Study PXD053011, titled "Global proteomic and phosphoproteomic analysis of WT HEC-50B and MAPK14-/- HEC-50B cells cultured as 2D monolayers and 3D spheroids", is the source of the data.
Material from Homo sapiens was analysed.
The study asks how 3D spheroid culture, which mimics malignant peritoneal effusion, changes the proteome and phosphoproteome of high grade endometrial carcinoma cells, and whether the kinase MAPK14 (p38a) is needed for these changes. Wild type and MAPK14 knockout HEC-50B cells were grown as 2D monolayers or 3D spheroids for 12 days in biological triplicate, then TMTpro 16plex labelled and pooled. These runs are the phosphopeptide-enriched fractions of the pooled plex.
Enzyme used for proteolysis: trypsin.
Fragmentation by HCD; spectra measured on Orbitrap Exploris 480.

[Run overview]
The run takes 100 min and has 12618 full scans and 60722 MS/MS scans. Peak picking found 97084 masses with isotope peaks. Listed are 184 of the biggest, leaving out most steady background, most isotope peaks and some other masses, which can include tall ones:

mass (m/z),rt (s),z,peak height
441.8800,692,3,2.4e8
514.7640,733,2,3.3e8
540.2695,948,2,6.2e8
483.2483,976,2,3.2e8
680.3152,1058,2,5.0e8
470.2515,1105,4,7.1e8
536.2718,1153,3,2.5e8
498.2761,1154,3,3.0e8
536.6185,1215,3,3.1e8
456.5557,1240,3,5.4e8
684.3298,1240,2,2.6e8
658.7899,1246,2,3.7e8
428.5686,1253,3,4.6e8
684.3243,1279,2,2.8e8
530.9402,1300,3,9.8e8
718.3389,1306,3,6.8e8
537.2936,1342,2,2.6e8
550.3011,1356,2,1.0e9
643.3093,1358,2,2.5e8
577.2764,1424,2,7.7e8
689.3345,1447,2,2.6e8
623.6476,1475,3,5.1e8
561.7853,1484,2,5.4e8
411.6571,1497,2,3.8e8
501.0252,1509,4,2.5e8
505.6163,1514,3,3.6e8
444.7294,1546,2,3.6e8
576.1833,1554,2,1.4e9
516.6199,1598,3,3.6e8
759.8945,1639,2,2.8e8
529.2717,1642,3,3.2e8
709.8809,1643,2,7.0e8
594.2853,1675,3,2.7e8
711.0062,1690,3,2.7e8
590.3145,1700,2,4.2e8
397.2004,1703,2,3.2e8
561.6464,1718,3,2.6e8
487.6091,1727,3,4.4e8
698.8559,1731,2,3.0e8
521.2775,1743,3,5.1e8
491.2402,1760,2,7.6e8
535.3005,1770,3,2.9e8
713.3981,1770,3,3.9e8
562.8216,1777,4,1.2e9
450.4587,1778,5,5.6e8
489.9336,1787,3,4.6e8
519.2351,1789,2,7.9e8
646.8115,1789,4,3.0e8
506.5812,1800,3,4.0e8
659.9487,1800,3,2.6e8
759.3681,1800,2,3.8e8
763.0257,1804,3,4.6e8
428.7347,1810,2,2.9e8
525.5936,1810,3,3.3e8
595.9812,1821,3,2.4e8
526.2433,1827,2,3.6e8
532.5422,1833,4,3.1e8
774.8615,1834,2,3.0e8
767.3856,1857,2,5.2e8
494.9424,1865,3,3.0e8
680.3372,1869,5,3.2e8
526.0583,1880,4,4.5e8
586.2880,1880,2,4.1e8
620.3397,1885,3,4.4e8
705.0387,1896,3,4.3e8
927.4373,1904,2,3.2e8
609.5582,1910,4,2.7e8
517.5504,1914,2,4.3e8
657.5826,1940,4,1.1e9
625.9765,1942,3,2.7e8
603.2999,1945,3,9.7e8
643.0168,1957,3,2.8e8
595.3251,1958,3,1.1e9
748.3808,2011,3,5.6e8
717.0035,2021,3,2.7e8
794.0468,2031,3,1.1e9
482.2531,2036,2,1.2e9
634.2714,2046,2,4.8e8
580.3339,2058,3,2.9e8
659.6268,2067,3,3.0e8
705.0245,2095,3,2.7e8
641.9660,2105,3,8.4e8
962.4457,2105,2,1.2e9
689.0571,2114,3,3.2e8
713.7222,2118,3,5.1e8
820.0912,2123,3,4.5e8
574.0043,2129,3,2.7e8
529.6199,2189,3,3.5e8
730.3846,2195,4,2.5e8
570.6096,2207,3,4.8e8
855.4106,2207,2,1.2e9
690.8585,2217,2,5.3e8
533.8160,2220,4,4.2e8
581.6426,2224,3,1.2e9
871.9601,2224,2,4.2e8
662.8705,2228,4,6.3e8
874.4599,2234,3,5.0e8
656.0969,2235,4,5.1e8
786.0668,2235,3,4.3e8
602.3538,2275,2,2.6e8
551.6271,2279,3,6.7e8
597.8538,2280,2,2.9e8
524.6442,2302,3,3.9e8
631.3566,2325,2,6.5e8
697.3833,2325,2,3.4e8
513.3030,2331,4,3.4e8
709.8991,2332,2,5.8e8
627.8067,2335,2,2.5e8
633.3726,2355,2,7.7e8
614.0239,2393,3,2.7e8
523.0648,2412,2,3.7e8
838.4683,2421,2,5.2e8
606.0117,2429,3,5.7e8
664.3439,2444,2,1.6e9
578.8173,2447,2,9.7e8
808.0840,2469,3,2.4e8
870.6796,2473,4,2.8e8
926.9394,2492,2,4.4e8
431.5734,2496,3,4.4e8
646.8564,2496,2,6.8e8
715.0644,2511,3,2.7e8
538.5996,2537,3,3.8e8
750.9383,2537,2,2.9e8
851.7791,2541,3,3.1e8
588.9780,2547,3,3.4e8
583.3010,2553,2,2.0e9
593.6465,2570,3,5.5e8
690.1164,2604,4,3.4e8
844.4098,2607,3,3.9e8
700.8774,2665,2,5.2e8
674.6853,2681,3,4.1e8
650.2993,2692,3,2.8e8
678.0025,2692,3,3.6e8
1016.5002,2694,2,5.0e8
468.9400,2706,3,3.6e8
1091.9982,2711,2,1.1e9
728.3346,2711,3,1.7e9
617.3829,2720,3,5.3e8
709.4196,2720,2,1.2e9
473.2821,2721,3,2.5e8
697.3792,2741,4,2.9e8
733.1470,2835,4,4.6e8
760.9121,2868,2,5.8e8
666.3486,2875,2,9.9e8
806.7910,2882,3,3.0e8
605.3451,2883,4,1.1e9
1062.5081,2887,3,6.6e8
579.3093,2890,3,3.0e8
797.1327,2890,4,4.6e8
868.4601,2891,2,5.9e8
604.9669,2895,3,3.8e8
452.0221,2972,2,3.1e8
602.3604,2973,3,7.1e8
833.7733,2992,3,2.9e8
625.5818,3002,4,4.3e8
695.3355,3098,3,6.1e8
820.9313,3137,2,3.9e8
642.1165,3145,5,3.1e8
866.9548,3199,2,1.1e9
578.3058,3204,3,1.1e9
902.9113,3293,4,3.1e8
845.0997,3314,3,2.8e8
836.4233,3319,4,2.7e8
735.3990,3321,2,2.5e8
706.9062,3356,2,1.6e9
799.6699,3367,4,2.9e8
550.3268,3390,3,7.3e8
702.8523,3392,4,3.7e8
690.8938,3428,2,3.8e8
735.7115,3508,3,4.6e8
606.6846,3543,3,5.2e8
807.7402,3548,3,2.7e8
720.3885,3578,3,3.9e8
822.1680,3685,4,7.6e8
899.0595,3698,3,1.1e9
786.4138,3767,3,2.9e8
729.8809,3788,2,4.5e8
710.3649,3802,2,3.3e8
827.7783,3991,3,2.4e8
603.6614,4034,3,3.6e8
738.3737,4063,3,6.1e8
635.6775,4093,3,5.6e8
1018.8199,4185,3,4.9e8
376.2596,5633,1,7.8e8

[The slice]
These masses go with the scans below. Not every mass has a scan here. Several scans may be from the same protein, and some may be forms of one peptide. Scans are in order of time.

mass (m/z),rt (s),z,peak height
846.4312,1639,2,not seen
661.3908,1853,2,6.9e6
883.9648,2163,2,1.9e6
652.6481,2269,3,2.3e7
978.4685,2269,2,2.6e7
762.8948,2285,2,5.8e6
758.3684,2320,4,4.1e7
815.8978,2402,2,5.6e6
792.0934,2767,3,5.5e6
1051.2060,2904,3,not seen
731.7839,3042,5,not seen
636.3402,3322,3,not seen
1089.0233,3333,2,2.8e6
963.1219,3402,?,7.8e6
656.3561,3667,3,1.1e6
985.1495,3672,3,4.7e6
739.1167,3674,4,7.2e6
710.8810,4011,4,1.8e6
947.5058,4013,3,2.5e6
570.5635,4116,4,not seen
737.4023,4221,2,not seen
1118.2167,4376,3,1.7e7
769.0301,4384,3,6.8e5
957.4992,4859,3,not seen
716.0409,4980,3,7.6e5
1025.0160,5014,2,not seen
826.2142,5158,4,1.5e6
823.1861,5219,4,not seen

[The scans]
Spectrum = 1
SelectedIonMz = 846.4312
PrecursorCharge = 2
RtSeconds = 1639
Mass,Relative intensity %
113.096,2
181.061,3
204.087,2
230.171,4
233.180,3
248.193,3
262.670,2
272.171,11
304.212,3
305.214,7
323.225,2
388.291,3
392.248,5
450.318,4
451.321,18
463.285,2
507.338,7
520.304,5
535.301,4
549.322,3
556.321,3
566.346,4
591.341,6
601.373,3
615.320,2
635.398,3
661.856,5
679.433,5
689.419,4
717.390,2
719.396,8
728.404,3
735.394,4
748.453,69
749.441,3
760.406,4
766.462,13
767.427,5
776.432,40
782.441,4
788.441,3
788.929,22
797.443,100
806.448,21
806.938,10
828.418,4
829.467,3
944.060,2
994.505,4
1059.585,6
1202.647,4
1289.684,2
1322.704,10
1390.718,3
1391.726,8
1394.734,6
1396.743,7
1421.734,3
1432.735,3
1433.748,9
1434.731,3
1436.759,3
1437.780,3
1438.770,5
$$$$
Rank 1: (+304.21)-SAGAGSPARPPS(+79.97)PR (confidence 99%)
Protein: U7 snRNA-associated Sm-like protein LSm11 (LSM11, P83369)
Peaks accounted for: 797.44 = p-H3PO4(2+) | 272.17 = y2 | 1322.70 = b12-H3PO4 | 305.21 = intact tag | 591.34 = b4 | 1059.59 = b9 | 661.86 = b12-H3PO4(2+) | 520.30 = b3 | 392.25 = b1 | 535.30 = y5-H3PO4 | 1202.65 = y13-H3PO4 | 735.39 = b6 | 463.29 = b2 | 717.39 = b6-H2O

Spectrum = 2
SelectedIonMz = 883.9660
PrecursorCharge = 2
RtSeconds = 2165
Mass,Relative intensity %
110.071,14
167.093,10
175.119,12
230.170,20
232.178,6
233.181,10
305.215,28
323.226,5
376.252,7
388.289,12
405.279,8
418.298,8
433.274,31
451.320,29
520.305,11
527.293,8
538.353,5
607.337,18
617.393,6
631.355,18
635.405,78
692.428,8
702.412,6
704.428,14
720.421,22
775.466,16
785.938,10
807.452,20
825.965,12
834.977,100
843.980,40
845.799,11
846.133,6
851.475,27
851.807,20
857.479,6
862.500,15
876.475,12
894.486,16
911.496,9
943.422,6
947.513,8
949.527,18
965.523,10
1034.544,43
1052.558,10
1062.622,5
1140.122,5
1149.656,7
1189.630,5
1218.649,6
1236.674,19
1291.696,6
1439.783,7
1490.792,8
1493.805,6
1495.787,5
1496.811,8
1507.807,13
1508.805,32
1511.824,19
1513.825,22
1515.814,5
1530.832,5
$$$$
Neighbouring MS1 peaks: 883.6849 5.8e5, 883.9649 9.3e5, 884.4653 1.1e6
Rank 1: (+304.21)-QSSLSSAS(+79.97)PSK(+304.21) (confidence 99%)
Protein: ORC ubiquitin ligase 1 (OBI1, Q5W0B1)
Peaks accounted for: 834.98 = p-H3PO4(2+) | 635.41 = y3 | 1034.54 = b8-H3PO4 | 433.27 = b1 | 451.32 = y1 | 305.22 = intact tag | 720.42 = b4 | 807.45 = b5 | 1236.67 = y10-H3PO4 | 949.53 = y7-H3PO4 | 607.34 = b3 | 894.49 = b6 | 775.47 = y5-H3PO4 | 862.50 = y6-H3PO4 | 704.43 = y4-H3PO4 | 876.48 = b6-H2O | 520.31 = b2 | 965.52 = b7 | 405.28 = a1 | 947.51 = b7-H2O | 692.43 = a4 | 617.39 = y3-H2O | 702.41 = b4-H2O | 538.35 = y2 | 1062.62 = y8-H3PO4

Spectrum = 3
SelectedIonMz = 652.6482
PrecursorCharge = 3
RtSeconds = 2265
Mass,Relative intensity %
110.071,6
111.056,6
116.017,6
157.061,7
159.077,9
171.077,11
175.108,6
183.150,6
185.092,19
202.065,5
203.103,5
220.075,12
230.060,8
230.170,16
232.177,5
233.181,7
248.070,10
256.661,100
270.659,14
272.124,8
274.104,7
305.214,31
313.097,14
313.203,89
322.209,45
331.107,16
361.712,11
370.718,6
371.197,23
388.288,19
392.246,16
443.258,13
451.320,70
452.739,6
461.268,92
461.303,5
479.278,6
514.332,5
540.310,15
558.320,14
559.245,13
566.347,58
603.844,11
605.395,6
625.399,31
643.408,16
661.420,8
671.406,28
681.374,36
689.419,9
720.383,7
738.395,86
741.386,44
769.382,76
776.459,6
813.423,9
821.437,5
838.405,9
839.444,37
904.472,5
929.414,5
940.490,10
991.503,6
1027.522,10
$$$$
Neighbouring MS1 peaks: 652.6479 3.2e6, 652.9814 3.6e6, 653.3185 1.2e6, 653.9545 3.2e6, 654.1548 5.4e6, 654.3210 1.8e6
Rank 1: (+304.21)-SS(+79.97)PIC(+57.02)STTGDDK(+304.21) (confidence 99%)
Protein: A-kinase anchor protein 13 (AKAP13, Q12802)
Peaks accounted for: 461.27 = b2-H3PO4 | 738.40 = y4 | 769.38 = b4 | 451.32 = y1 | 566.35 = y2 | 741.39 = a4 | 839.44 = y5 | 681.37 = y3 | 305.21 = intact tag | 671.41 = b4-H3PO4 | 185.09 = int(TT-H2O) | 392.25 = b1 | 558.32 = b3-H3PO4 | 559.25 = b2 | 220.08 = int(C(+57.02)S-CO) | 248.07 = int(C(+57.02)S) | 1027.52 = y7 | 940.49 = y6 | 159.08 = int(TG) | 230.06 = int(C(+57.02)S-H2O) | 720.38 = y4-H2O | 274.10 = int(TGD) | 175.11 = int(TT-CO) | 821.44 = y5-H2O | 203.10 = int(TT) | 929.41 = b5

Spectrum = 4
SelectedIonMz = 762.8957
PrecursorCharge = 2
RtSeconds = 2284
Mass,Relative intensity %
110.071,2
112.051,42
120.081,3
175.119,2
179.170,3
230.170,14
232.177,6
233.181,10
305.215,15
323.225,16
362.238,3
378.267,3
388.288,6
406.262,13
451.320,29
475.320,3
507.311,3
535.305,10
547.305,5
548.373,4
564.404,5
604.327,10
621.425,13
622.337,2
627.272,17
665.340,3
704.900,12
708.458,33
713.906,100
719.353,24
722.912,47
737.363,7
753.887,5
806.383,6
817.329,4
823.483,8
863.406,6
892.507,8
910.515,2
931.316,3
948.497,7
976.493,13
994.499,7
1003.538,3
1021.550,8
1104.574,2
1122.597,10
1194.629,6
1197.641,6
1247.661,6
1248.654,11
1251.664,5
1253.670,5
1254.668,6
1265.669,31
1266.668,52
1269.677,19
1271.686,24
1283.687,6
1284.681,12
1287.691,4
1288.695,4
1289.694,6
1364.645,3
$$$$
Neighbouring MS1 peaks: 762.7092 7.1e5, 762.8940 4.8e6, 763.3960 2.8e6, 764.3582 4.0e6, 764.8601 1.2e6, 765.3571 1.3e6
Rank 1: (+304.21)-TES(+79.97)DSGLK(+304.21) (confidence 98%)
Protein: A-kinase anchor protein 13 (AKAP13, Q12802)
Peaks accounted for: 713.91 = p-H3PO4(2+) | 708.46 = y4 | 451.32 = y1 | 719.35 = b4-H3PO4 | 305.22 = intact tag | 406.26 = b1 | 621.43 = y3 | 976.49 = b7-H3PO4 | 604.33 = b3-H3PO4 | 535.31 = b2 | 1021.55 = y7-H3PO4 | 823.48 = y5 | 892.51 = y6-H3PO4 | 863.41 = b6-H3PO4 | 806.38 = b5-H3PO4 | 564.40 = y2 | 753.89 = p-H2O(2+) | 817.33 = b4 | 378.27 = a1 | 507.31 = a2

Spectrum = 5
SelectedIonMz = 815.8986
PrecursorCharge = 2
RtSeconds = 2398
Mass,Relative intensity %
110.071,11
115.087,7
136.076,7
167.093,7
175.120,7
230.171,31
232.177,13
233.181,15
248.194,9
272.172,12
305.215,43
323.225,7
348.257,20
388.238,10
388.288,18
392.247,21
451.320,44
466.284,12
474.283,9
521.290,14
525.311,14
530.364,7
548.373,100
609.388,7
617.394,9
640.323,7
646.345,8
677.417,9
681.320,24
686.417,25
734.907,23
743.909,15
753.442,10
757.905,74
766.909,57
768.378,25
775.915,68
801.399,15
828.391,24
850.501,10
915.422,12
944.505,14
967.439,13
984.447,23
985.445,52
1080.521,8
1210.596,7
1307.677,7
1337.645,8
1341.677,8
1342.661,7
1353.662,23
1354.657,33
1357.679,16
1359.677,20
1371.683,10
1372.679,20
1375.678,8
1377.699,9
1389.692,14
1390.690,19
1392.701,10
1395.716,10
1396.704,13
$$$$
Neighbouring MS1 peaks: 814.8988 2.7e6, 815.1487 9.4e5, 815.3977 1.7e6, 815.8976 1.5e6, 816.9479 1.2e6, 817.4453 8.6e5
Rank 1: (+304.21)-SEC(+57.02)FSS(+79.97)PK(+304.21) selected as M+1 (confidence 95%)
Protein: ORC ubiquitin ligase 1 (OBI1, Q5W0B1)
Peaks accounted for: 548.37 = y2 | 985.45 = b6-H3PO4+i | 451.32 = y1 | 305.22 = intact tag | 828.39 = b4 | 681.32 = b3 | 984.45 = b6-H3PO4 | 392.25 = b1 | 521.29 = b2 | 915.42 = b5 | 617.39 = y3-H3PO4 | 530.36 = y2-H2O

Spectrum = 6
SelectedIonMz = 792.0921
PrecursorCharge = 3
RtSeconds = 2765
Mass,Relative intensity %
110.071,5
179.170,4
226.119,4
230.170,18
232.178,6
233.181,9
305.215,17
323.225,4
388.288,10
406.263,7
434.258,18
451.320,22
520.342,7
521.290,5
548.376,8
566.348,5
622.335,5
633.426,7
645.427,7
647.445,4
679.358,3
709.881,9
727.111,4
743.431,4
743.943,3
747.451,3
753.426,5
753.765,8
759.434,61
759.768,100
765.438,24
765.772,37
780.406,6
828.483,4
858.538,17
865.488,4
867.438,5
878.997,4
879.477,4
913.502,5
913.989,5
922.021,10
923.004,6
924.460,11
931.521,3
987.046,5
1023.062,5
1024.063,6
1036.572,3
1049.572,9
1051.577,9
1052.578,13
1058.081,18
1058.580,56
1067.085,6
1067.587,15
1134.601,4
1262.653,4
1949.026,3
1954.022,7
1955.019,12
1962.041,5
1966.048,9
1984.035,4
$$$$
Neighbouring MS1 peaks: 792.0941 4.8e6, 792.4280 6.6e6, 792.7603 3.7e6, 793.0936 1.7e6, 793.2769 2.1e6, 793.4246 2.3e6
Rank 1: (+304.21)-ESTGTSGPLQRPQLS(+79.97)K(+304.21) (confidence 99%)
Protein: Non-homologous end-joining factor 1 (NHEJ1, Q9H9Q4)
Peaks accounted for: 759.77 = p-H3PO4(3+)+i | 759.43 = p-H3PO4(3+) | 451.32 = y1 | 434.26 = b1 | 305.22 = intact tag | 858.54 = y5-H3PO4 | 924.46 = b7 | 922.02 = y15-H3PO4(2+) | 709.88 = b11(2+) | 520.34 = y2-H3PO4 | 406.26 = a1 | 633.43 = y3-H3PO4 | 780.41 = b5 | 521.29 = b2 | 867.44 = b6 | 622.34 = b3 | 1134.60 = b9 | 1262.65 = b10 | 679.36 = b4

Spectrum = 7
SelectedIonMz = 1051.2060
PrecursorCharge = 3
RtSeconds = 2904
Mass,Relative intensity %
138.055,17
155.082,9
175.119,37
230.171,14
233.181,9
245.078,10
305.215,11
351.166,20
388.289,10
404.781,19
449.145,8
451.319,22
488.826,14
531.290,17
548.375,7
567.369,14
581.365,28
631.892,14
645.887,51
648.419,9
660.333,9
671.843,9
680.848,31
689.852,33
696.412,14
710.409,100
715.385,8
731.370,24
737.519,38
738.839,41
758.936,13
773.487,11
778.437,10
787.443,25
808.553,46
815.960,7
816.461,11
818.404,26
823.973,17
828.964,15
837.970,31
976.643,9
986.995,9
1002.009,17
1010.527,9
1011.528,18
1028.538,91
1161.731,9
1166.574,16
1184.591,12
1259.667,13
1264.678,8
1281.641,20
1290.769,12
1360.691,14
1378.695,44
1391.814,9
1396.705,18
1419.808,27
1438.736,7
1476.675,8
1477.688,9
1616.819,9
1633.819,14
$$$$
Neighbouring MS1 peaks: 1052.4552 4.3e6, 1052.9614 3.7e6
Rank 1: (+304.21)-K(+304.21)APAGQEEPGTPPSS(+79.97)PLSAEQLDR selected as M+1 (confidence 90%); alternatively (+304.21)-K(+304.21)APAGQEEPGTPPS(+79.97)SPLSAEQLDR selected as M+1 (confidence 10%)
Protein: Uracil-DNA glycosylase (UNG, P13051)
Fragments explained for the leading candidate: 710.41 = b8(2+) | 1028.54 = y9 | 645.89 = b7(2+) | 808.55 = b2 | 1378.70 = y13-H3PO4 | 738.84 = y13(2+) | 737.52 = b1 | 175.12 = y1 | 689.85 = y13-H3PO4(2+) | 837.97 = b11(2+) | 581.37 = b6(2+) | 1419.81 = b8 | 818.40 = y7 | 787.44 = b10(2+) | 731.37 = y6 | 1281.64 = y12-H3PO4 | 404.78 = b2(2+) | 1011.53 = y9-H2O+i | 531.29 = y4 | 828.96 = b11-H2O(2+) | 1633.82 = y16-H3PO4 | 488.83 = b4(2+) | 758.94 = b9(2+) | 1184.59 = y11-H3PO4 | 1290.77 = b7 | 305.22 = intact tag | 778.44 = b10-H2O(2+) | 1391.81 = a8 | 976.64 = b4 | 660.33 = y5 | 155.08 = int(PG) | 1161.73 = b6 | 1477.69 = y13+i | 1010.53 = y9-H2O | 1476.68 = y13 | 449.15 = int(PPSS(+79.97))

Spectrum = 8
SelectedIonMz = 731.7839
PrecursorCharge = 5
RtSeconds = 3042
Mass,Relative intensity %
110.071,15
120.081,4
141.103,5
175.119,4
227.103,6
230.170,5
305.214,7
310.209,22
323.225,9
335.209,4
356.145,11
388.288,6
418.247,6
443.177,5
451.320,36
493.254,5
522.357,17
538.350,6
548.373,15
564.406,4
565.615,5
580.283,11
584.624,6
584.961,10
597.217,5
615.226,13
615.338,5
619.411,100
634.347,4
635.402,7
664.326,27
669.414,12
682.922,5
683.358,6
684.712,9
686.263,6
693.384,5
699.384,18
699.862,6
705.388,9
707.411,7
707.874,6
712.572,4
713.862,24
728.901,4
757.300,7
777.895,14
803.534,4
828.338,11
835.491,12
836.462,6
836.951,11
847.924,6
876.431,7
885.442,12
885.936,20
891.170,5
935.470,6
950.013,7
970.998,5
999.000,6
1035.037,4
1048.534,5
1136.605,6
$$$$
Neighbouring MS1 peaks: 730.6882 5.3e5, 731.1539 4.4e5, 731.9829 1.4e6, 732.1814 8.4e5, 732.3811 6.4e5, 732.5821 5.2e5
Rank 1: (+304.21)-RHAPS(+79.97)PEPAVQGTGVAGVPEESGDAAAIPAK(+304.21) (confidence 90%)
Protein: Uracil-DNA glycosylase (UNG, P13051)
Peaks accounted for: 619.41 = y3 | 451.32 = y1 | 664.33 = b9(2+) | 713.86 = b10(2+) | 310.21 = y3(2+) | 522.36 = y2 | 110.07 = immonium H | 777.90 = b11(2+) | 615.23 = int(PEESGD) | 669.41 = b3 | 885.44 = b14(2+) | 835.49 = b5-H3PO4 | 356.15 = int(PEE) | 580.28 = b7(2+) | 305.21 = intact tag | 876.43 = b14-H2O(2+) | 950.01 = b17-H3PO4(2+) | 999.00 = b17(2+) | 227.10 = int(PE) | 418.25 = b5-H3PO4(2+) | 847.92 = b13-H2O(2+) | 615.34 = b9-H3PO4(2+) | 1048.53 = b18(2+) | 443.18 = int(PEES) | 335.21 = b3(2+) | 803.53 = y5 | 728.90 = b11-H3PO4(2+)

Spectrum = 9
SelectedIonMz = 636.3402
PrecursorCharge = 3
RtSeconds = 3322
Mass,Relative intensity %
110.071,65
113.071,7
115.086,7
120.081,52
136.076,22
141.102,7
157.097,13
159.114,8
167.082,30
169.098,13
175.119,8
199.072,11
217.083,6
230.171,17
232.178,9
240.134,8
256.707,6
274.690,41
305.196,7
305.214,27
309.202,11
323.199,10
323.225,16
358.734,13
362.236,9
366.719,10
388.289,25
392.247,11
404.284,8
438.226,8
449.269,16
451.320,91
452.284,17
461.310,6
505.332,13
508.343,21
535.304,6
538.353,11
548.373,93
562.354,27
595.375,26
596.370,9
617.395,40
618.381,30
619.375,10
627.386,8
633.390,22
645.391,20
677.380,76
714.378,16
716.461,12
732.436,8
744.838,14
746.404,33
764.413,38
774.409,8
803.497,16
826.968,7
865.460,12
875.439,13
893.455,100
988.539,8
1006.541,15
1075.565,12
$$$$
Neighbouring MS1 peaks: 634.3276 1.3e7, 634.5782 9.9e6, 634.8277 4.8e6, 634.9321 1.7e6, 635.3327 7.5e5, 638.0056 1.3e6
Rank 1: (+304.21)-GSLDSELSVS(+79.97)PK(+304.21) (confidence 99%)
Protein: A-kinase anchor protein 13 (AKAP13, Q12802)
Peaks accounted for: 893.46 = b6 | 548.37 = y2 | 451.32 = y1 | 677.38 = b4 | 274.69 = y2(2+) | 617.40 = y3-H3PO4 | 764.41 = b5 | 746.40 = b5-H2O | 562.35 = b3 | 305.21 = intact tag | 803.50 = y5-H3PO4 | 449.27 = b2 | 1006.54 = b7 | 875.44 = b6-H2O | 358.73 = y4-H3PO4(2+) | 716.46 = y4-H3PO4 | 1075.57 = b8-H2O | 865.46 = a6 | 199.07 = int(SE-H2O) | 309.20 = y3-H3PO4(2+) | 362.24 = b1 | 217.08 = int(SE)

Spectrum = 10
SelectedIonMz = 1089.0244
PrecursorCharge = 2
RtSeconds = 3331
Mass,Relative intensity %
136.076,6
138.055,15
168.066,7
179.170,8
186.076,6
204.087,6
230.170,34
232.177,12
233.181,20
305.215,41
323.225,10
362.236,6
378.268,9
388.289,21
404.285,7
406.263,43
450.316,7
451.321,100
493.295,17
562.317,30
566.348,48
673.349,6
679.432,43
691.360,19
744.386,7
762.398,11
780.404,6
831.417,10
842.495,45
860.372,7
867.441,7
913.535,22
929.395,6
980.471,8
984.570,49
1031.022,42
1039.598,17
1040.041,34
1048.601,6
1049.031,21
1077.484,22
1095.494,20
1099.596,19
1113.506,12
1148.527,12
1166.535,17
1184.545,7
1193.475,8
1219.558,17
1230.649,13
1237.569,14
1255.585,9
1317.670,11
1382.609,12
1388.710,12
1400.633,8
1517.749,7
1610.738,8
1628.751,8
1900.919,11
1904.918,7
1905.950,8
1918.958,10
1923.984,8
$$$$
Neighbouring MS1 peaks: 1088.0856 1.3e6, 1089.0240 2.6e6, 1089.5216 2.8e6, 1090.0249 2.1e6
Rank 1: (+304.21)-TSS(+79.97)EASMDAAYLDK(+304.21) (confidence 98%)
Protein: ORC ubiquitin ligase 1 (OBI1, Q5W0B1)
Peaks accounted for: 451.32 = y1 | 984.57 = y6 | 566.35 = y2 | 842.50 = y4 | 406.26 = b1 | 679.43 = y3 | 305.22 = intact tag | 1040.04 = p-H3PO4(2+) | 562.32 = b3-H3PO4 | 913.54 = y5 | 1095.49 = b8-H3PO4 | 1099.60 = y7 | 691.36 = b4-H3PO4 | 493.30 = b2 | 1166.54 = b9-H3PO4 | 1237.57 = b10-H3PO4 | 1230.65 = y8 | 1388.71 = y10 | 1317.67 = y9 | 762.40 = b5-H3PO4 | 378.27 = a1 | 1193.48 = b8 | 1400.63 = b11-H3PO4 | 1628.75 = b13-H3PO4 | 980.47 = b7-H3PO4 | 1517.75 = y11 | 860.37 = b5 | 136.08 = immonium Y | 929.40 = b6-H2O

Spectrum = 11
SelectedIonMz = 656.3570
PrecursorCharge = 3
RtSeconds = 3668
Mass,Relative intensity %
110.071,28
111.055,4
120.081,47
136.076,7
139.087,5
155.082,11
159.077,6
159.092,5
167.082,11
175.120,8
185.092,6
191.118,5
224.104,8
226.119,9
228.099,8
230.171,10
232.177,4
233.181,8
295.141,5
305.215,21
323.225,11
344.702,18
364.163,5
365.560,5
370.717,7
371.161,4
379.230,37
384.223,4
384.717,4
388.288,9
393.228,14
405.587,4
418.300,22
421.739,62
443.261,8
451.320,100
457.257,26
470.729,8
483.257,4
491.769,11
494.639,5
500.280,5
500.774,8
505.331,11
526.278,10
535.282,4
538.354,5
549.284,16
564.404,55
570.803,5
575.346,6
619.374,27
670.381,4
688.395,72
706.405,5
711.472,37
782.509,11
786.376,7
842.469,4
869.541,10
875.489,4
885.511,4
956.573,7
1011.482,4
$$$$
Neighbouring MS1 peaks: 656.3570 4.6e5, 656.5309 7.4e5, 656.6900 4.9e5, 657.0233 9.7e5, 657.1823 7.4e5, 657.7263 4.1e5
Rank 1: (+304.21)-LSNS(+79.97)PGASSAFLK(+304.21) (confidence 99%)
Protein: A-kinase anchor protein 13 (AKAP13, Q12802)
Peaks accounted for: 451.32 = y1 | 688.40 = b4-H3PO4 | 564.40 = y2 | 120.08 = immonium F | 711.47 = y3 | 619.37 = b3 | 418.30 = b1 | 305.22 = intact tag | 782.51 = y4 | 155.08 = int(PG) | 505.33 = b2 | 869.54 = y5 | 226.12 = int(PGA) | 786.38 = b4 | 956.57 = y6 | 159.08 = int(AS) | 1011.48 = b7 | 842.47 = b6-H3PO4

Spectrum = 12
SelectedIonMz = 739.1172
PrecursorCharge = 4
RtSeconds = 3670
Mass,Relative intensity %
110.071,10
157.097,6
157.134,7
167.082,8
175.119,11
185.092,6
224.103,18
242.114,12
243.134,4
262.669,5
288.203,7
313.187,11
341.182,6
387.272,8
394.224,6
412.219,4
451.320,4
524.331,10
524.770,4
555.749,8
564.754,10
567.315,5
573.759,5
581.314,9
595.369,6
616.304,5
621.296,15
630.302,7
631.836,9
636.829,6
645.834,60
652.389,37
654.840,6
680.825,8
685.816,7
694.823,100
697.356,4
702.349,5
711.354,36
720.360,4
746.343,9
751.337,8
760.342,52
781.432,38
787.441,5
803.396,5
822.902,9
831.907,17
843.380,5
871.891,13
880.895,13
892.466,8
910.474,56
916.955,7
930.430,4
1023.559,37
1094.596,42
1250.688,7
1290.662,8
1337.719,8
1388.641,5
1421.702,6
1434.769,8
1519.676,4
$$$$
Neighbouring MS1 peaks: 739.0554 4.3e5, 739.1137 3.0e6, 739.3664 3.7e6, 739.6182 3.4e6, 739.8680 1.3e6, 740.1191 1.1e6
Rank 1: (+304.21)-RQES(+79.97)SSSLEMPSGVALEEGAHVLR (confidence 90%); alternatively (+304.21)-RQESS(+79.97)SSLEMPSGVALEEGAHVLR (confidence 10%)
Protein: Trafficking protein particle complex subunit 10 (TRAPPC10, P48553)
Fragments explained for the leading candidate: 694.82 = b9(2+) | 645.83 = b9-H3PO4(2+) | 910.47 = y8 | 760.34 = b10(2+) | 1094.60 = y10 | 781.43 = y7 | 652.39 = y6 | 1023.56 = y9 | 711.35 = b10-H3PO4(2+) | 224.10 = int(PSG-H2O) | 831.91 = b13-H3PO4(2+) | 621.30 = b8-H2O(2+) | 871.89 = b13-H2O(2+) | 880.90 = b13(2+) | 242.11 = int(PSG) | 175.12 = y1 | 524.33 = y4 | 110.07 = immonium H | 564.75 = b7-H2O(2+) | 581.31 = b8-H3PO4(2+) | 1290.66 = b9-H3PO4 | 1434.77 = y14 | 751.34 = b10-H2O(2+) | 387.27 = y3 | 167.08 = int(PS-H2O) | 892.47 = y8-H2O | 1337.72 = y13 | 1250.69 = y12 | 630.30 = b8(2+) | 288.20 = y2 | 685.82 = b9-H2O(2+) | 916.96 = b15-H3PO4(2+) | 185.09 = int(PS) | 1421.70 = b10-H3PO4 | 595.37 = y5 | 157.10 = int(GV) | 341.18 = int(PSGV) | 394.22 = b4-H3PO4(2+) | 803.40 = b12-H3PO4(2+) | 262.67 = y4(2+) | 843.38 = b12-H2O(2+) | 787.44 = b4-H3PO4 | 573.76 = b7(2+) | 1388.64 = b9 | 524.77 = b7-H3PO4(2+) | 243.13 = int(LE) | 1519.68 = b10 | 412.22 = int(PSGVA) | 930.43 = b14(2+)

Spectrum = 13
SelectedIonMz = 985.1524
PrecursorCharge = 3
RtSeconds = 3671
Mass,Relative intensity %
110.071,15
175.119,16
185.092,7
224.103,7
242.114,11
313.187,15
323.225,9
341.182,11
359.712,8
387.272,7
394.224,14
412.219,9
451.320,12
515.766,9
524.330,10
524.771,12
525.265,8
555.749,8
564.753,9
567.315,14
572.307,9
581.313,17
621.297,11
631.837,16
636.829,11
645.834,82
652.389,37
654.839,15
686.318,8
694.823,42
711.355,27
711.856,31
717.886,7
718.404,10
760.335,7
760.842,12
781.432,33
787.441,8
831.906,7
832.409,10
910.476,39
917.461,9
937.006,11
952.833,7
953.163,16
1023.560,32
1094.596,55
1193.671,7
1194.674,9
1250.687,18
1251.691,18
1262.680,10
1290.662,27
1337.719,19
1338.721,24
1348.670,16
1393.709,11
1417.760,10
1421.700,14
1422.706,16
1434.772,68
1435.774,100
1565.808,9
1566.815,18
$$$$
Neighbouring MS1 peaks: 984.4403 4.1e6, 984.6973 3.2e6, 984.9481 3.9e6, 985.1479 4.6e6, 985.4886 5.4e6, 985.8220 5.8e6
Same neutral mass as scan 12, at another charge and at about the same time. Shared peaks include scan 12's y6, y7, y8, y9, y10, y12, y13 and y14.
Rank 1: (+304.21)-RQES(+79.97)SSSLEMPSGVALEEGAHVLR (confidence 90%)
Protein: Trafficking protein particle complex subunit 10 (TRAPPC10, P48553)
Peaks accounted for: 1435.77 = y14+i | 645.83 = b9-H3PO4(2+) | 1434.77 = y14 | 1094.60 = y10 | 694.82 = b9(2+) | 910.48 = y8 | 652.39 = y6 | 781.43 = y7 | 1023.56 = y9 | 711.86 = b10-H3PO4(2+)+i | 1290.66 = b9-H3PO4 | 711.36 = b10-H3PO4(2+) | 1338.72 = y13+i | 1337.72 = y13 | 1251.69 = y12+i | 1250.69 = y12 | 581.31 = b8-H3PO4(2+) | 1422.71 = b10-H3PO4+i | 175.12 = y1 | 110.07 = immonium H | 1421.70 = b10-H3PO4 | 394.22 = b4-H3PO4(2+) | 524.77 = b7-H3PO4(2+) | 341.18 = int(PSGV) | 621.30 = b8-H2O(2+) | 242.11 = int(PSG) | 524.33 = y4 | 832.41 = b13-H3PO4(2+)+i | 412.22 = int(PSGVA) | 1565.81 = y15 | 1194.67 = y11+i | 564.75 = b7-H2O(2+) | 359.71 = b3(2+) | 787.44 = b4-H3PO4 | 1193.67 = y11 | 224.10 = int(PSG-H2O) | 185.09 = int(PS) | 387.27 = y3 | 831.91 = b13-H3PO4(2+) | 717.89 = y14(2+)

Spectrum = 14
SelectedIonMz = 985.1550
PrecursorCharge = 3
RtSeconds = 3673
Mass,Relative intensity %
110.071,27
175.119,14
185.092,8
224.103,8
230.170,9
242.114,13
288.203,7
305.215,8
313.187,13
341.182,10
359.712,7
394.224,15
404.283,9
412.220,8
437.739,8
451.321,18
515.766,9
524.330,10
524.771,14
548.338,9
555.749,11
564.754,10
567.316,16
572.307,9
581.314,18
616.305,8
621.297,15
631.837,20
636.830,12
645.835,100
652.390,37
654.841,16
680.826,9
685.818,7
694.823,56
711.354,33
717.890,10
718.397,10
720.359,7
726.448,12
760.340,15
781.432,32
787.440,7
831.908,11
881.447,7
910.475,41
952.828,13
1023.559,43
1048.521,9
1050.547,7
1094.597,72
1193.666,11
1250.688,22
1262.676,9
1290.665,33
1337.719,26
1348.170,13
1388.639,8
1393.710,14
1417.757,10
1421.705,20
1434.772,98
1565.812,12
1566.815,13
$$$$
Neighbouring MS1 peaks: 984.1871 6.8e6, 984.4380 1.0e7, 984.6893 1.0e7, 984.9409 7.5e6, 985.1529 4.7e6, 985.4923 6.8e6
Same neutral mass as scan 12, at another charge and at about the same time. Shared peaks include that scan's y6, y7, y8, y9, y10, y12, y13 and y14.
Rank 1: (+304.21)-RQES(+79.97)SSSLEMPSGVALEEGAHVLR (confidence 95%)
Protein: Trafficking protein particle complex subunit 10 (TRAPPC10, P48553)
Peaks accounted for: 645.84 = b9-H3PO4(2+) | 1434.77 = y14 | 1094.60 = y10 | 694.82 = b9(2+) | 1023.56 = y9 | 910.48 = y8 | 652.39 = y6 | 711.35 = b10-H3PO4(2+) | 1290.67 = b9-H3PO4 | 781.43 = y7 | 110.07 = immonium H | 1337.72 = y13 | 1250.69 = y12 | 1421.71 = b10-H3PO4 | 581.31 = b8-H3PO4(2+) | 760.34 = b10(2+) | 394.22 = b4-H3PO4(2+) | 621.30 = b8-H2O(2+) | 175.12 = y1 | 524.77 = b7-H3PO4(2+) | 242.11 = int(PSG) | 1566.82 = y15+i | 1565.81 = y15 | 831.91 = b13-H3PO4(2+) | 1193.67 = y11 | 1417.76 = y14-NH3 | 718.40 = y14(2+)+i | 341.18 = int(PSGV) | 717.89 = y14(2+) | 564.75 = b7-H2O(2+) | 524.33 = y4 | 412.22 = int(PSGVA) | 437.74 = b5-H3PO4(2+) | 224.10 = int(PSG-H2O) | 305.22 = intact tag | 185.09 = int(PS) | 1388.64 = b9 | 881.45 = b14-H3PO4(2+) | 685.82 = b9-H2O(2+) | 787.44 = b4-H3PO4 | 288.20 = y2 | 359.71 = b3(2+)

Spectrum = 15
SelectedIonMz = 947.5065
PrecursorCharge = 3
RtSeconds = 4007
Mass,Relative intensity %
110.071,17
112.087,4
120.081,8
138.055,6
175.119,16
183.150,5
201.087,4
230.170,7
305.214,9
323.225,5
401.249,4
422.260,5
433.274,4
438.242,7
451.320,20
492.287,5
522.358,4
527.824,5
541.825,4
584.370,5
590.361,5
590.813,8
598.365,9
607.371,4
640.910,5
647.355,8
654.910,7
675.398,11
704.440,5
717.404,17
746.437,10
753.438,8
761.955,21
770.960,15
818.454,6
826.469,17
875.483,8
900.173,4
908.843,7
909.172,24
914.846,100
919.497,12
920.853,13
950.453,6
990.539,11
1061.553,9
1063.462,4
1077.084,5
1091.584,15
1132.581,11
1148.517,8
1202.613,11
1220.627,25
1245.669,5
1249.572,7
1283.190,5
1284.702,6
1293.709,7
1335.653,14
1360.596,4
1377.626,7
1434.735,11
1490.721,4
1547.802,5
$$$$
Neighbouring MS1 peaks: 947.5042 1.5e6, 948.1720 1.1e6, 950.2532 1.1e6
Rank 1: (+304.21)-ERPRS(+79.97)AVLLVDETATTPIFANR (confidence 99%)
Protein: A-kinase anchor protein 13 (AKAP13, Q12802)
Peaks accounted for: 914.85 = p-H3PO4(3+) | 1220.63 = y11 | 761.96 = b11-H3PO4(2+) | 717.40 = y6 | 175.12 = y1 | 1091.58 = y10 | 1335.65 = y12 | 919.50 = y8 | 990.54 = y9 | 1434.74 = y13 | 1202.61 = y11-H2O | 598.37 = b8-H3PO4(2+) | 305.21 = intact tag | 647.36 = b8(2+) | 753.44 = b10(2+) | 590.81 = b7(2+) | 120.08 = immonium F | 1293.71 = b8 | 654.91 = b9-H3PO4(2+) | 818.45 = y7 | 1284.70 = b21-H3PO4(2+) | 704.44 = b10-H3PO4(2+) | 422.26 = b4(2+) | 492.29 = b6-H3PO4(2+) | 1547.80 = y14 | 1077.08 = y20-H3PO4(2+) | 590.36 = b2 | 112.09 = immonium R-NH3 | 541.83 = b7-H3PO4(2+)

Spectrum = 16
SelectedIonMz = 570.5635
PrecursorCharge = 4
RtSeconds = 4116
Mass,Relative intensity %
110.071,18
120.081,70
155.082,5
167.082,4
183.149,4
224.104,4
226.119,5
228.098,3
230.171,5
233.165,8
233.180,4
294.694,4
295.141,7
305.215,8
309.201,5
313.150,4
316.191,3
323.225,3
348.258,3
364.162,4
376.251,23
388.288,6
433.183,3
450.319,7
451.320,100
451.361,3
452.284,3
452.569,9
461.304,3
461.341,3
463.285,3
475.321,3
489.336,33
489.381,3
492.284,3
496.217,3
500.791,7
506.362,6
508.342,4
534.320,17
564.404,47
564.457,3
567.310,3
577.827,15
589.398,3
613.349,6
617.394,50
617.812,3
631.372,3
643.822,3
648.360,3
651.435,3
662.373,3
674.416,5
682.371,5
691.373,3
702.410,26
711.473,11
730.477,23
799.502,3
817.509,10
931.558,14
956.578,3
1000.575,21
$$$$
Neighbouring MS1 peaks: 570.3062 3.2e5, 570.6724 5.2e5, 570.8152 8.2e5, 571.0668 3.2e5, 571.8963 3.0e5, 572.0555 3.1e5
Relative to scan 11, the neutral mass is about 312.18 Da heavier. Shared peaks include that scan's y1, y2, y3 and y6. Moved by the same mass: scan 11's b1 to 730.48 (b4 here), b2 to 817.51 (b5 here), b3 to 931.56 (b6 here).
Rank 1: (+304.21)-ALQLSNS(+79.97)PGASSAFLK(+304.21) (confidence 99%)
Protein: A-kinase anchor protein 13 (AKAP13, Q12802)
Peaks accounted for: 451.32 = y1 | 120.08 = immonium F | 617.39 = b3 | 564.40 = y2 | 489.34 = b2 | 730.48 = b4 | 376.25 = b1 | 1000.58 = b7-H3PO4 | 931.56 = b6 | 711.47 = y3 | 817.51 = b5 | 305.22 = intact tag | 155.08 = int(PG) | 226.12 = int(PGA) | 313.15 = int(PGAS) | 348.26 = a1 | 589.40 = a3 | 461.34 = a2 | 956.58 = y6 | 799.50 = b5-H2O

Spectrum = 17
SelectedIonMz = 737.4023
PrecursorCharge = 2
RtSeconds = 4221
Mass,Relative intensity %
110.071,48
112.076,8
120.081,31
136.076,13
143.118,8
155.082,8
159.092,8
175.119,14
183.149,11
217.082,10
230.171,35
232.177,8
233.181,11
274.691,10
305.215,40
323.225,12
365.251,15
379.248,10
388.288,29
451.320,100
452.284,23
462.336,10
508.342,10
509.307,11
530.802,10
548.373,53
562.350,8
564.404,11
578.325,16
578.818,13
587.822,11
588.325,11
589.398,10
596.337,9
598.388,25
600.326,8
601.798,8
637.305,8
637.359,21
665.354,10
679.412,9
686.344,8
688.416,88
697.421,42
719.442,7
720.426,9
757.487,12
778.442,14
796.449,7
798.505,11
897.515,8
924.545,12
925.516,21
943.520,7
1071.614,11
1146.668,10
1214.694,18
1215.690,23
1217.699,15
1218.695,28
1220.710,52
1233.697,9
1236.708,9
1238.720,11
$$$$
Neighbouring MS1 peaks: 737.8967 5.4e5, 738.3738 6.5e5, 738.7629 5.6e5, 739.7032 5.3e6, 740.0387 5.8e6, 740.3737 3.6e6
Rank 1: (+304.21)-FGS(+79.97)SLFK(+304.21) (confidence 80%); alternatively (+304.21)-FGSS(+79.97)LFK(+304.21) (confidence 10%)
Protein: ORC ubiquitin ligase 1 (OBI1, Q5W0B1)
Fragments explained for the leading candidate: 451.32 = y1 | 688.42 = p-H3PO4(2+) | 305.22 = intact tag | 120.08 = immonium F | 598.39 = y2 | 452.28 = b1 | 925.52 = b6-H3PO4 | 578.33 = b3-H3PO4 | 778.44 = b5-H3PO4 | 924.55 = y6-H3PO4 | 798.51 = y4 | 509.31 = b2 | 665.35 = b4-H3PO4

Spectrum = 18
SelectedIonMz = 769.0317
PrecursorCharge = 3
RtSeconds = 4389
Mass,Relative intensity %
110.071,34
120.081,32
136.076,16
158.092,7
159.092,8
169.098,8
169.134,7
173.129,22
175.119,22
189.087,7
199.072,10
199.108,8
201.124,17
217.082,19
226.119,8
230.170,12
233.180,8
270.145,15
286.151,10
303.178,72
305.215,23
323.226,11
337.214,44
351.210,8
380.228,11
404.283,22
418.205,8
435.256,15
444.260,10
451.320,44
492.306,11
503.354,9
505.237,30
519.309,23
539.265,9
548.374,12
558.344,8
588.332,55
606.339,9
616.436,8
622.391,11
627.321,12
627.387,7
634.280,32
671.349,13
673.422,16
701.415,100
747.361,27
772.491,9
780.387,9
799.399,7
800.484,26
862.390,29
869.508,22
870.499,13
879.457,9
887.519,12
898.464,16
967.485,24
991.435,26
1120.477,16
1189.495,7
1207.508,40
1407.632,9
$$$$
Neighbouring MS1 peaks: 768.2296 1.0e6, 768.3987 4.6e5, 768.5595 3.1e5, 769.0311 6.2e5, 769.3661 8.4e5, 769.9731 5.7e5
Rank 1: (+304.21)-VDS(+79.97)LVSLSEEDLESDQR (confidence 99%)
Protein: A-kinase anchor protein 13 (AKAP13, Q12802)
Peaks accounted for: 701.42 = b4-H3PO4 | 303.18 = y2 | 588.33 = b3-H3PO4 | 1207.51 = y10 | 634.28 = y5 | 505.24 = y4 | 862.39 = y7 | 747.36 = y6 | 800.48 = b5-H3PO4 | 991.44 = y8 | 967.49 = b6-H2O | 305.22 = intact tag | 519.31 = b2 | 404.28 = b1 | 175.12 = y1 | 173.13 = int(SL-CO) | 217.08 = int(SE) | 201.12 = int(SL) | 1120.48 = y9 | 898.46 = b5 | 887.52 = b6-H3PO4 | 286.15 = y2-NH3 | 199.07 = int(SE-H2O) | 1407.63 = y12 | 418.21 = y3 | 189.09 = int(SE-CO) | 799.40 = b4 | 1189.50 = y10-H2O | 158.09 = y1-NH3

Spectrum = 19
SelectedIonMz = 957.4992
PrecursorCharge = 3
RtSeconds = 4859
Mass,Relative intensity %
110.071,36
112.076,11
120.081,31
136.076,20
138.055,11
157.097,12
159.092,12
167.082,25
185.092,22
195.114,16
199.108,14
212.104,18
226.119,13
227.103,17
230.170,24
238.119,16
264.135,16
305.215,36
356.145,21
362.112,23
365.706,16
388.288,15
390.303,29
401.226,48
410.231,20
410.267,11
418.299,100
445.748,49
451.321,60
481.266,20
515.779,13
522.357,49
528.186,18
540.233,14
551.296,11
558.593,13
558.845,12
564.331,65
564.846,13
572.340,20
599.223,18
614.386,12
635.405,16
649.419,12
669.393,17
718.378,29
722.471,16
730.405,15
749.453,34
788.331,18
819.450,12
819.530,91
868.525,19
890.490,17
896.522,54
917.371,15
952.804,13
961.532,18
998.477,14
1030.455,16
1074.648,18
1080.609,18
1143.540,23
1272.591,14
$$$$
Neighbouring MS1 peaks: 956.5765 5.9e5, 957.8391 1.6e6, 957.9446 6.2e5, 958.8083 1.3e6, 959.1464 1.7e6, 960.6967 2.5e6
Rank 1: (+304.21)-IPSFFPSPEEPPS(+79.97)PSAPSIAK(+304.21) (confidence 98%)
Protein: A-kinase anchor protein 13 (AKAP13, Q12802)
Peaks accounted for: 418.30 = b1 | 819.53 = y5 | 451.32 = y1 | 896.52 = b5 | 522.36 = y2 | 305.22 = intact tag | 749.45 = b4 | 120.08 = immonium F | 390.30 = a1 | 718.38 = y11(2+) | 362.11 = int(PPS(+79.97)) | 356.15 = int(PEE) | 572.34 = y9-H3PO4(2+) | 868.53 = a5 | 1080.61 = b7 | 1074.65 = y8 | 669.39 = y11-H3PO4(2+) | 722.47 = y4 | 540.23 = int(PSPEE) | 410.27 = y5(2+)

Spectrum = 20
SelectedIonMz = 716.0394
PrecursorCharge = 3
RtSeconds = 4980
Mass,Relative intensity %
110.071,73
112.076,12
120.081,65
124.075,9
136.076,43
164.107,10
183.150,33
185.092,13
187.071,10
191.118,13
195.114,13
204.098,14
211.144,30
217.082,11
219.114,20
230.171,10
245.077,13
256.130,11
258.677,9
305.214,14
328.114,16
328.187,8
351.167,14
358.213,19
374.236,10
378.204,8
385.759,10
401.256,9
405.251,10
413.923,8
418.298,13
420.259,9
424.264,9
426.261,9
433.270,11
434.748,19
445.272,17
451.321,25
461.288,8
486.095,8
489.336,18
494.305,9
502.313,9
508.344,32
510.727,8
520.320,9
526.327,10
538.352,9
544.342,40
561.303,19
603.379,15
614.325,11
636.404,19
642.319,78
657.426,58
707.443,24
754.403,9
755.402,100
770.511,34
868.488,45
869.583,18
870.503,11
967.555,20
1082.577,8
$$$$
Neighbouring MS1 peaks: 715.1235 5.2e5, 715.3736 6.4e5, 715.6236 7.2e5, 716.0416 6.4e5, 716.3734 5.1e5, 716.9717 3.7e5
Rank 1: (+304.21)-S(+79.97)AVLLVDETATTPIFAN (confidence 99%)
Protein: A-kinase anchor protein 13 (AKAP13, Q12802)
Peaks accounted for: 755.40 = b4 | 642.32 = b3 | 120.08 = immonium F | 657.43 = b4-H3PO4 | 868.49 = b5 | 544.34 = b3-H3PO4 | 770.51 = b5-H3PO4 | 183.15 = int(PI-CO) | 211.14 = int(PI) | 219.11 = int(FA) | 967.56 = b6 | 561.30 = y5 | 358.21 = int(PIF) | 869.58 = b6-H3PO4 | 445.27 = b2-H3PO4 | 204.10 = y2 | 351.17 = y3 | 305.21 = intact tag | 245.08 = int(DE) | 191.12 = int(FA-CO) | 614.33 = a3 | 217.08 = int(DE-CO) | 187.07 = y2-NH3 | 1082.58 = b7 | 328.19 = int(LVD)

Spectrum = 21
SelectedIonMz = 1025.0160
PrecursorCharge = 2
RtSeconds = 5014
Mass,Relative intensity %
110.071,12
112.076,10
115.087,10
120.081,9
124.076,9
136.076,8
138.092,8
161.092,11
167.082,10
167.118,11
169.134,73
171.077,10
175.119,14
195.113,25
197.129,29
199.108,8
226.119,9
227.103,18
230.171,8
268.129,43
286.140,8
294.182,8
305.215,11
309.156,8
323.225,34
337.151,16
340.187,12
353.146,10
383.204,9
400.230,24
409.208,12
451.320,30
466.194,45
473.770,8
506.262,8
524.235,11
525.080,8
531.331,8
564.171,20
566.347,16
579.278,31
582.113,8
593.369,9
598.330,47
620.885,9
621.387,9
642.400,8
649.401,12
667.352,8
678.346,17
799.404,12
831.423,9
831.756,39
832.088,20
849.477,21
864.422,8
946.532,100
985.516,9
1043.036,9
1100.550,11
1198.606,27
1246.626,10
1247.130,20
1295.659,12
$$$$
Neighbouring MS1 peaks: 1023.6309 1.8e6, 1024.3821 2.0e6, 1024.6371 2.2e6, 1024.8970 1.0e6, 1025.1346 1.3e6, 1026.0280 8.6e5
Rank 1: (+42.01)-AGS(+79.97)PELVVLDPPWDK(+304.21) (confidence 98%)
Protein: Kinetochore-associated protein NSL1 homolog (NSL1, Q96IY1)
Peaks accounted for: 946.53 = y5 | 466.19 = b5-H3PO4 | 579.28 = b6-H3PO4 | 451.32 = y1 | 849.48 = y4 | 564.17 = b5 | 678.35 = b7-H3PO4 | 337.15 = b4-H3PO4 | 566.35 = y2 | 340.19 = int(PEL) | 305.22 = intact tag | 171.08 = b2

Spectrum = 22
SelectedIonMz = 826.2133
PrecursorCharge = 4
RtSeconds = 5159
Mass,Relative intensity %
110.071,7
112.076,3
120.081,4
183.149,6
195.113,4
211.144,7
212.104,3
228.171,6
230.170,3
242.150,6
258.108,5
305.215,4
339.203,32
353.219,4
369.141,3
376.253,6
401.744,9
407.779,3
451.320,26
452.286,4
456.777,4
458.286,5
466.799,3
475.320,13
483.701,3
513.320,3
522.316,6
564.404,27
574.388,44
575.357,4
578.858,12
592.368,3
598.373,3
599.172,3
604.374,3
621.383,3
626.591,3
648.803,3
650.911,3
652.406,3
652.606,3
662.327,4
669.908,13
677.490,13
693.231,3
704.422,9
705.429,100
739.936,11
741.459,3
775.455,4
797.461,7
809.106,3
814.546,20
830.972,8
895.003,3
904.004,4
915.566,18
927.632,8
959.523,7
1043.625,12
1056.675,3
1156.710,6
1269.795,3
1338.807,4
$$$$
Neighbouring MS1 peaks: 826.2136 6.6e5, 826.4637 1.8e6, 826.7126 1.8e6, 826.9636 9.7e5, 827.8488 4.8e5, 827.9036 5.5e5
Rank 1: (+304.21)-AVVMPLQLIQEQAAS(+79.97)PNAEIHILK(+304.21) (confidence 99%)
Protein: Kinesin-like protein KIF22 (KIF22, Q14807)
Peaks accounted for: 705.43 = b4 | 574.39 = b3 | 339.20 = int(PLQ) | 564.40 = y2 | 451.32 = y1 | 814.55 = y4 | 915.57 = b6 | 475.32 = b2 | 677.49 = y3 | 669.91 = y9(2+) | 1043.63 = b7 | 739.94 = y11-H3PO4(2+) | 704.42 = y10-H3PO4(2+) | 927.63 = y5 | 110.07 = immonium H | 211.14 = int(PL) | 376.25 = b1 | 1156.71 = b8 | 242.15 = int(LQ) | 183.15 = int(PL-CO) | 258.11 = int(QE) | 1338.81 = y9 | 305.22 = intact tag | 775.46 = y12-H3PO4(2+) | 662.33 = int(PNAEIH) | 904.00 = y14-H3PO4(2+) | 452.29 = int(PLQL) | 621.38 = y8(2+) | 1056.68 = y6 | 1269.80 = b9 | 407.78 = y4(2+) | 212.10 = int(PN)

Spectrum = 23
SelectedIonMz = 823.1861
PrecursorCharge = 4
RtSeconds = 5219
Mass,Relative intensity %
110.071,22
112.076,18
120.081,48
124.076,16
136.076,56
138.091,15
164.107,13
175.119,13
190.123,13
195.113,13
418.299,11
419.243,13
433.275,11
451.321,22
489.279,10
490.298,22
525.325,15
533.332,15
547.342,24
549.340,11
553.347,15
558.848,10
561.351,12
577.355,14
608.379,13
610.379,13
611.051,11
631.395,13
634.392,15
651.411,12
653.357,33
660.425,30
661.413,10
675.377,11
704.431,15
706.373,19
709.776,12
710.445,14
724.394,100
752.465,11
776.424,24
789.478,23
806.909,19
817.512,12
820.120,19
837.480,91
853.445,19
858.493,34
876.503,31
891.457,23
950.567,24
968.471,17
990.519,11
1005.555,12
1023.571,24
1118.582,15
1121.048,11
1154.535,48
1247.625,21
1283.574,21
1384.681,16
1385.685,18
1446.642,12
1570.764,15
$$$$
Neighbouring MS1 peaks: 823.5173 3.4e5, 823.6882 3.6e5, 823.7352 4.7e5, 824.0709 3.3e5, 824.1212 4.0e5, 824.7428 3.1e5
Rank 1: (+304.21)-QGYALLVSDLQQVWHEQVDTSVVSQR (confidence 99%)
Protein: Non-homologous end-joining factor 1 (NHEJ1, Q9H9Q4)
Peaks accounted for: 724.39 = b4 | 837.48 = b5 | 136.08 = immonium Y | 653.36 = b3 | 776.42 = y7 | 950.57 = b6 | 891.46 = y8 | 490.30 = b2 | 110.07 = immonium H | 1247.63 = y11 | 1385.69 = y12+i | 1384.68 = y12 | 1570.76 = y13 | 1118.58 = y10 | 175.12 = y1 | 1121.05 = y19(2+) | 675.38 = y6 | 990.52 = y9 | 433.28 = b1 | 489.28 = y4
Probable co-eluting peptide: (+304.21)-IEIESFYEGEDFSETLTR, charge 3, m/z 823.74; its peaks: 547.34 = b2 | 660.43 = b3 | 706.37 = y6 | 853.45 = y7 | 876.50 = b5 | 968.47 = y8 | 1023.57 = b6 | 1154.54 = y10 | 1283.57 = y11 | 1446.64 = y12

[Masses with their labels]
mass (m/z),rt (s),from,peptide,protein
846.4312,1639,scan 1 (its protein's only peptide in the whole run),(+304.21)-SAGAGSPARPPS(+79.97)PR,LSM11 (rests on one peptide)
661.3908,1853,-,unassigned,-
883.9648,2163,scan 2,(+304.21)-QSSLSSAS(+79.97)PSK(+304.21),OBI1
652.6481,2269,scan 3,(+304.21)-SS(+79.97)PIC(+57.02)STTGDDK(+304.21),AKAP13
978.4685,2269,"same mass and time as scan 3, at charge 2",(+304.21)-SS(+79.97)PIC(+57.02)STTGDDK(+304.21),AKAP13
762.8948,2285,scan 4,(+304.21)-TES(+79.97)DSGLK(+304.21),AKAP13
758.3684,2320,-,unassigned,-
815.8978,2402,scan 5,(+304.21)-SEC(+57.02)FSS(+79.97)PK(+304.21) selected as M+1,OBI1
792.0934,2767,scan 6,(+304.21)-ESTGTSGPLQRPQLS(+79.97)K(+304.21),NHEJ1
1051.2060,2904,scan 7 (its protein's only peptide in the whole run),(+304.21)-K(+304.21)APAGQEEPGTPPSS(+79.97)PLSAEQLDR selected as M+1 (site uncertain),UNG (rests on one peptide)
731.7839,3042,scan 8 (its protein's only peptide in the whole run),(+304.21)-RHAPS(+79.97)PEPAVQGTGVAGVPEESGDAAAIPAK(+304.21),UNG (rests on one peptide)
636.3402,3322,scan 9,(+304.21)-GSLDSELSVS(+79.97)PK(+304.21),AKAP13
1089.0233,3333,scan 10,(+304.21)-TSS(+79.97)EASMDAAYLDK(+304.21),OBI1
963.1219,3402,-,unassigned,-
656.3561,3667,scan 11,(+304.21)-LSNS(+79.97)PGASSAFLK(+304.21),AKAP13
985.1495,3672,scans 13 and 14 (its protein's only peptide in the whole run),(+304.21)-RQES(+79.97)SSSLEMPSGVALEEGAHVLR,TRAPPC10 (rests on one peptide)
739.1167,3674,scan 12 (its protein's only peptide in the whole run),(+304.21)-RQES(+79.97)SSSLEMPSGVALEEGAHVLR (site uncertain),TRAPPC10 (rests on one peptide)
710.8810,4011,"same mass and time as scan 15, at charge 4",(+304.21)-ERPRS(+79.97)AVLLVDETATTPIFANR,AKAP13
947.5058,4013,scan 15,(+304.21)-ERPRS(+79.97)AVLLVDETATTPIFANR,AKAP13
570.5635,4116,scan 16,(+304.21)-ALQLSNS(+79.97)PGASSAFLK(+304.21),AKAP13
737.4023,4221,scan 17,(+304.21)-FGS(+79.97)SLFK(+304.21) (site uncertain),OBI1
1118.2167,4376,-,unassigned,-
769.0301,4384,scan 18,(+304.21)-VDS(+79.97)LVSLSEEDLESDQR,AKAP13
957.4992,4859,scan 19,(+304.21)-IPSFFPSPEEPPS(+79.97)PSAPSIAK(+304.21),AKAP13
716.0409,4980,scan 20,(+304.21)-S(+79.97)AVLLVDETATTPIFAN,AKAP13
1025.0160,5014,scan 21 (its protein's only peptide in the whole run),(+42.01)-AGS(+79.97)PELVVLDPPWDK(+304.21),NSL1 (rests on one peptide)
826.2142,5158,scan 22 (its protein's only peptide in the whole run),(+304.21)-AVVMPLQLIQEQAAS(+79.97)PNAEIHILK(+304.21),KIF22 (rests on one peptide)
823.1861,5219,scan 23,(+304.21)-QGYALLVSDLQQVWHEQVDTSVVSQR,NHEJ1

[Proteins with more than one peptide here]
- Scans 2, 5, 10 and 17: 4 peptides of ORC ubiquitin ligase 1 (OBI1, Q5W0B1). These scans cover residues 456-463, 524-537, 668-674 and 712-722 of its 726 residues.
- Scans 3, 4, 9, 11, 15, 16, 18, 19 and 20: 9 peptides of A-kinase anchor protein 13 (AKAP13, Q12802). These scans cover residues 649-660, 977-992, 1640-1656, 1872-1893, 2496-2503, 2697-2717 and 2719-2730 of its 2813 residues.
- Scans 6 and 23: 2 peptides of Non-homologous end-joining factor 1 (NHEJ1, Q9H9Q4). These scans cover residues 32-57 and 273-288 of its 299 residues.
- Scans 7 and 8: 2 peptides of Uracil-DNA glycosylase (UNG, P13051). These scans cover residues 19-73 of its 313 residues.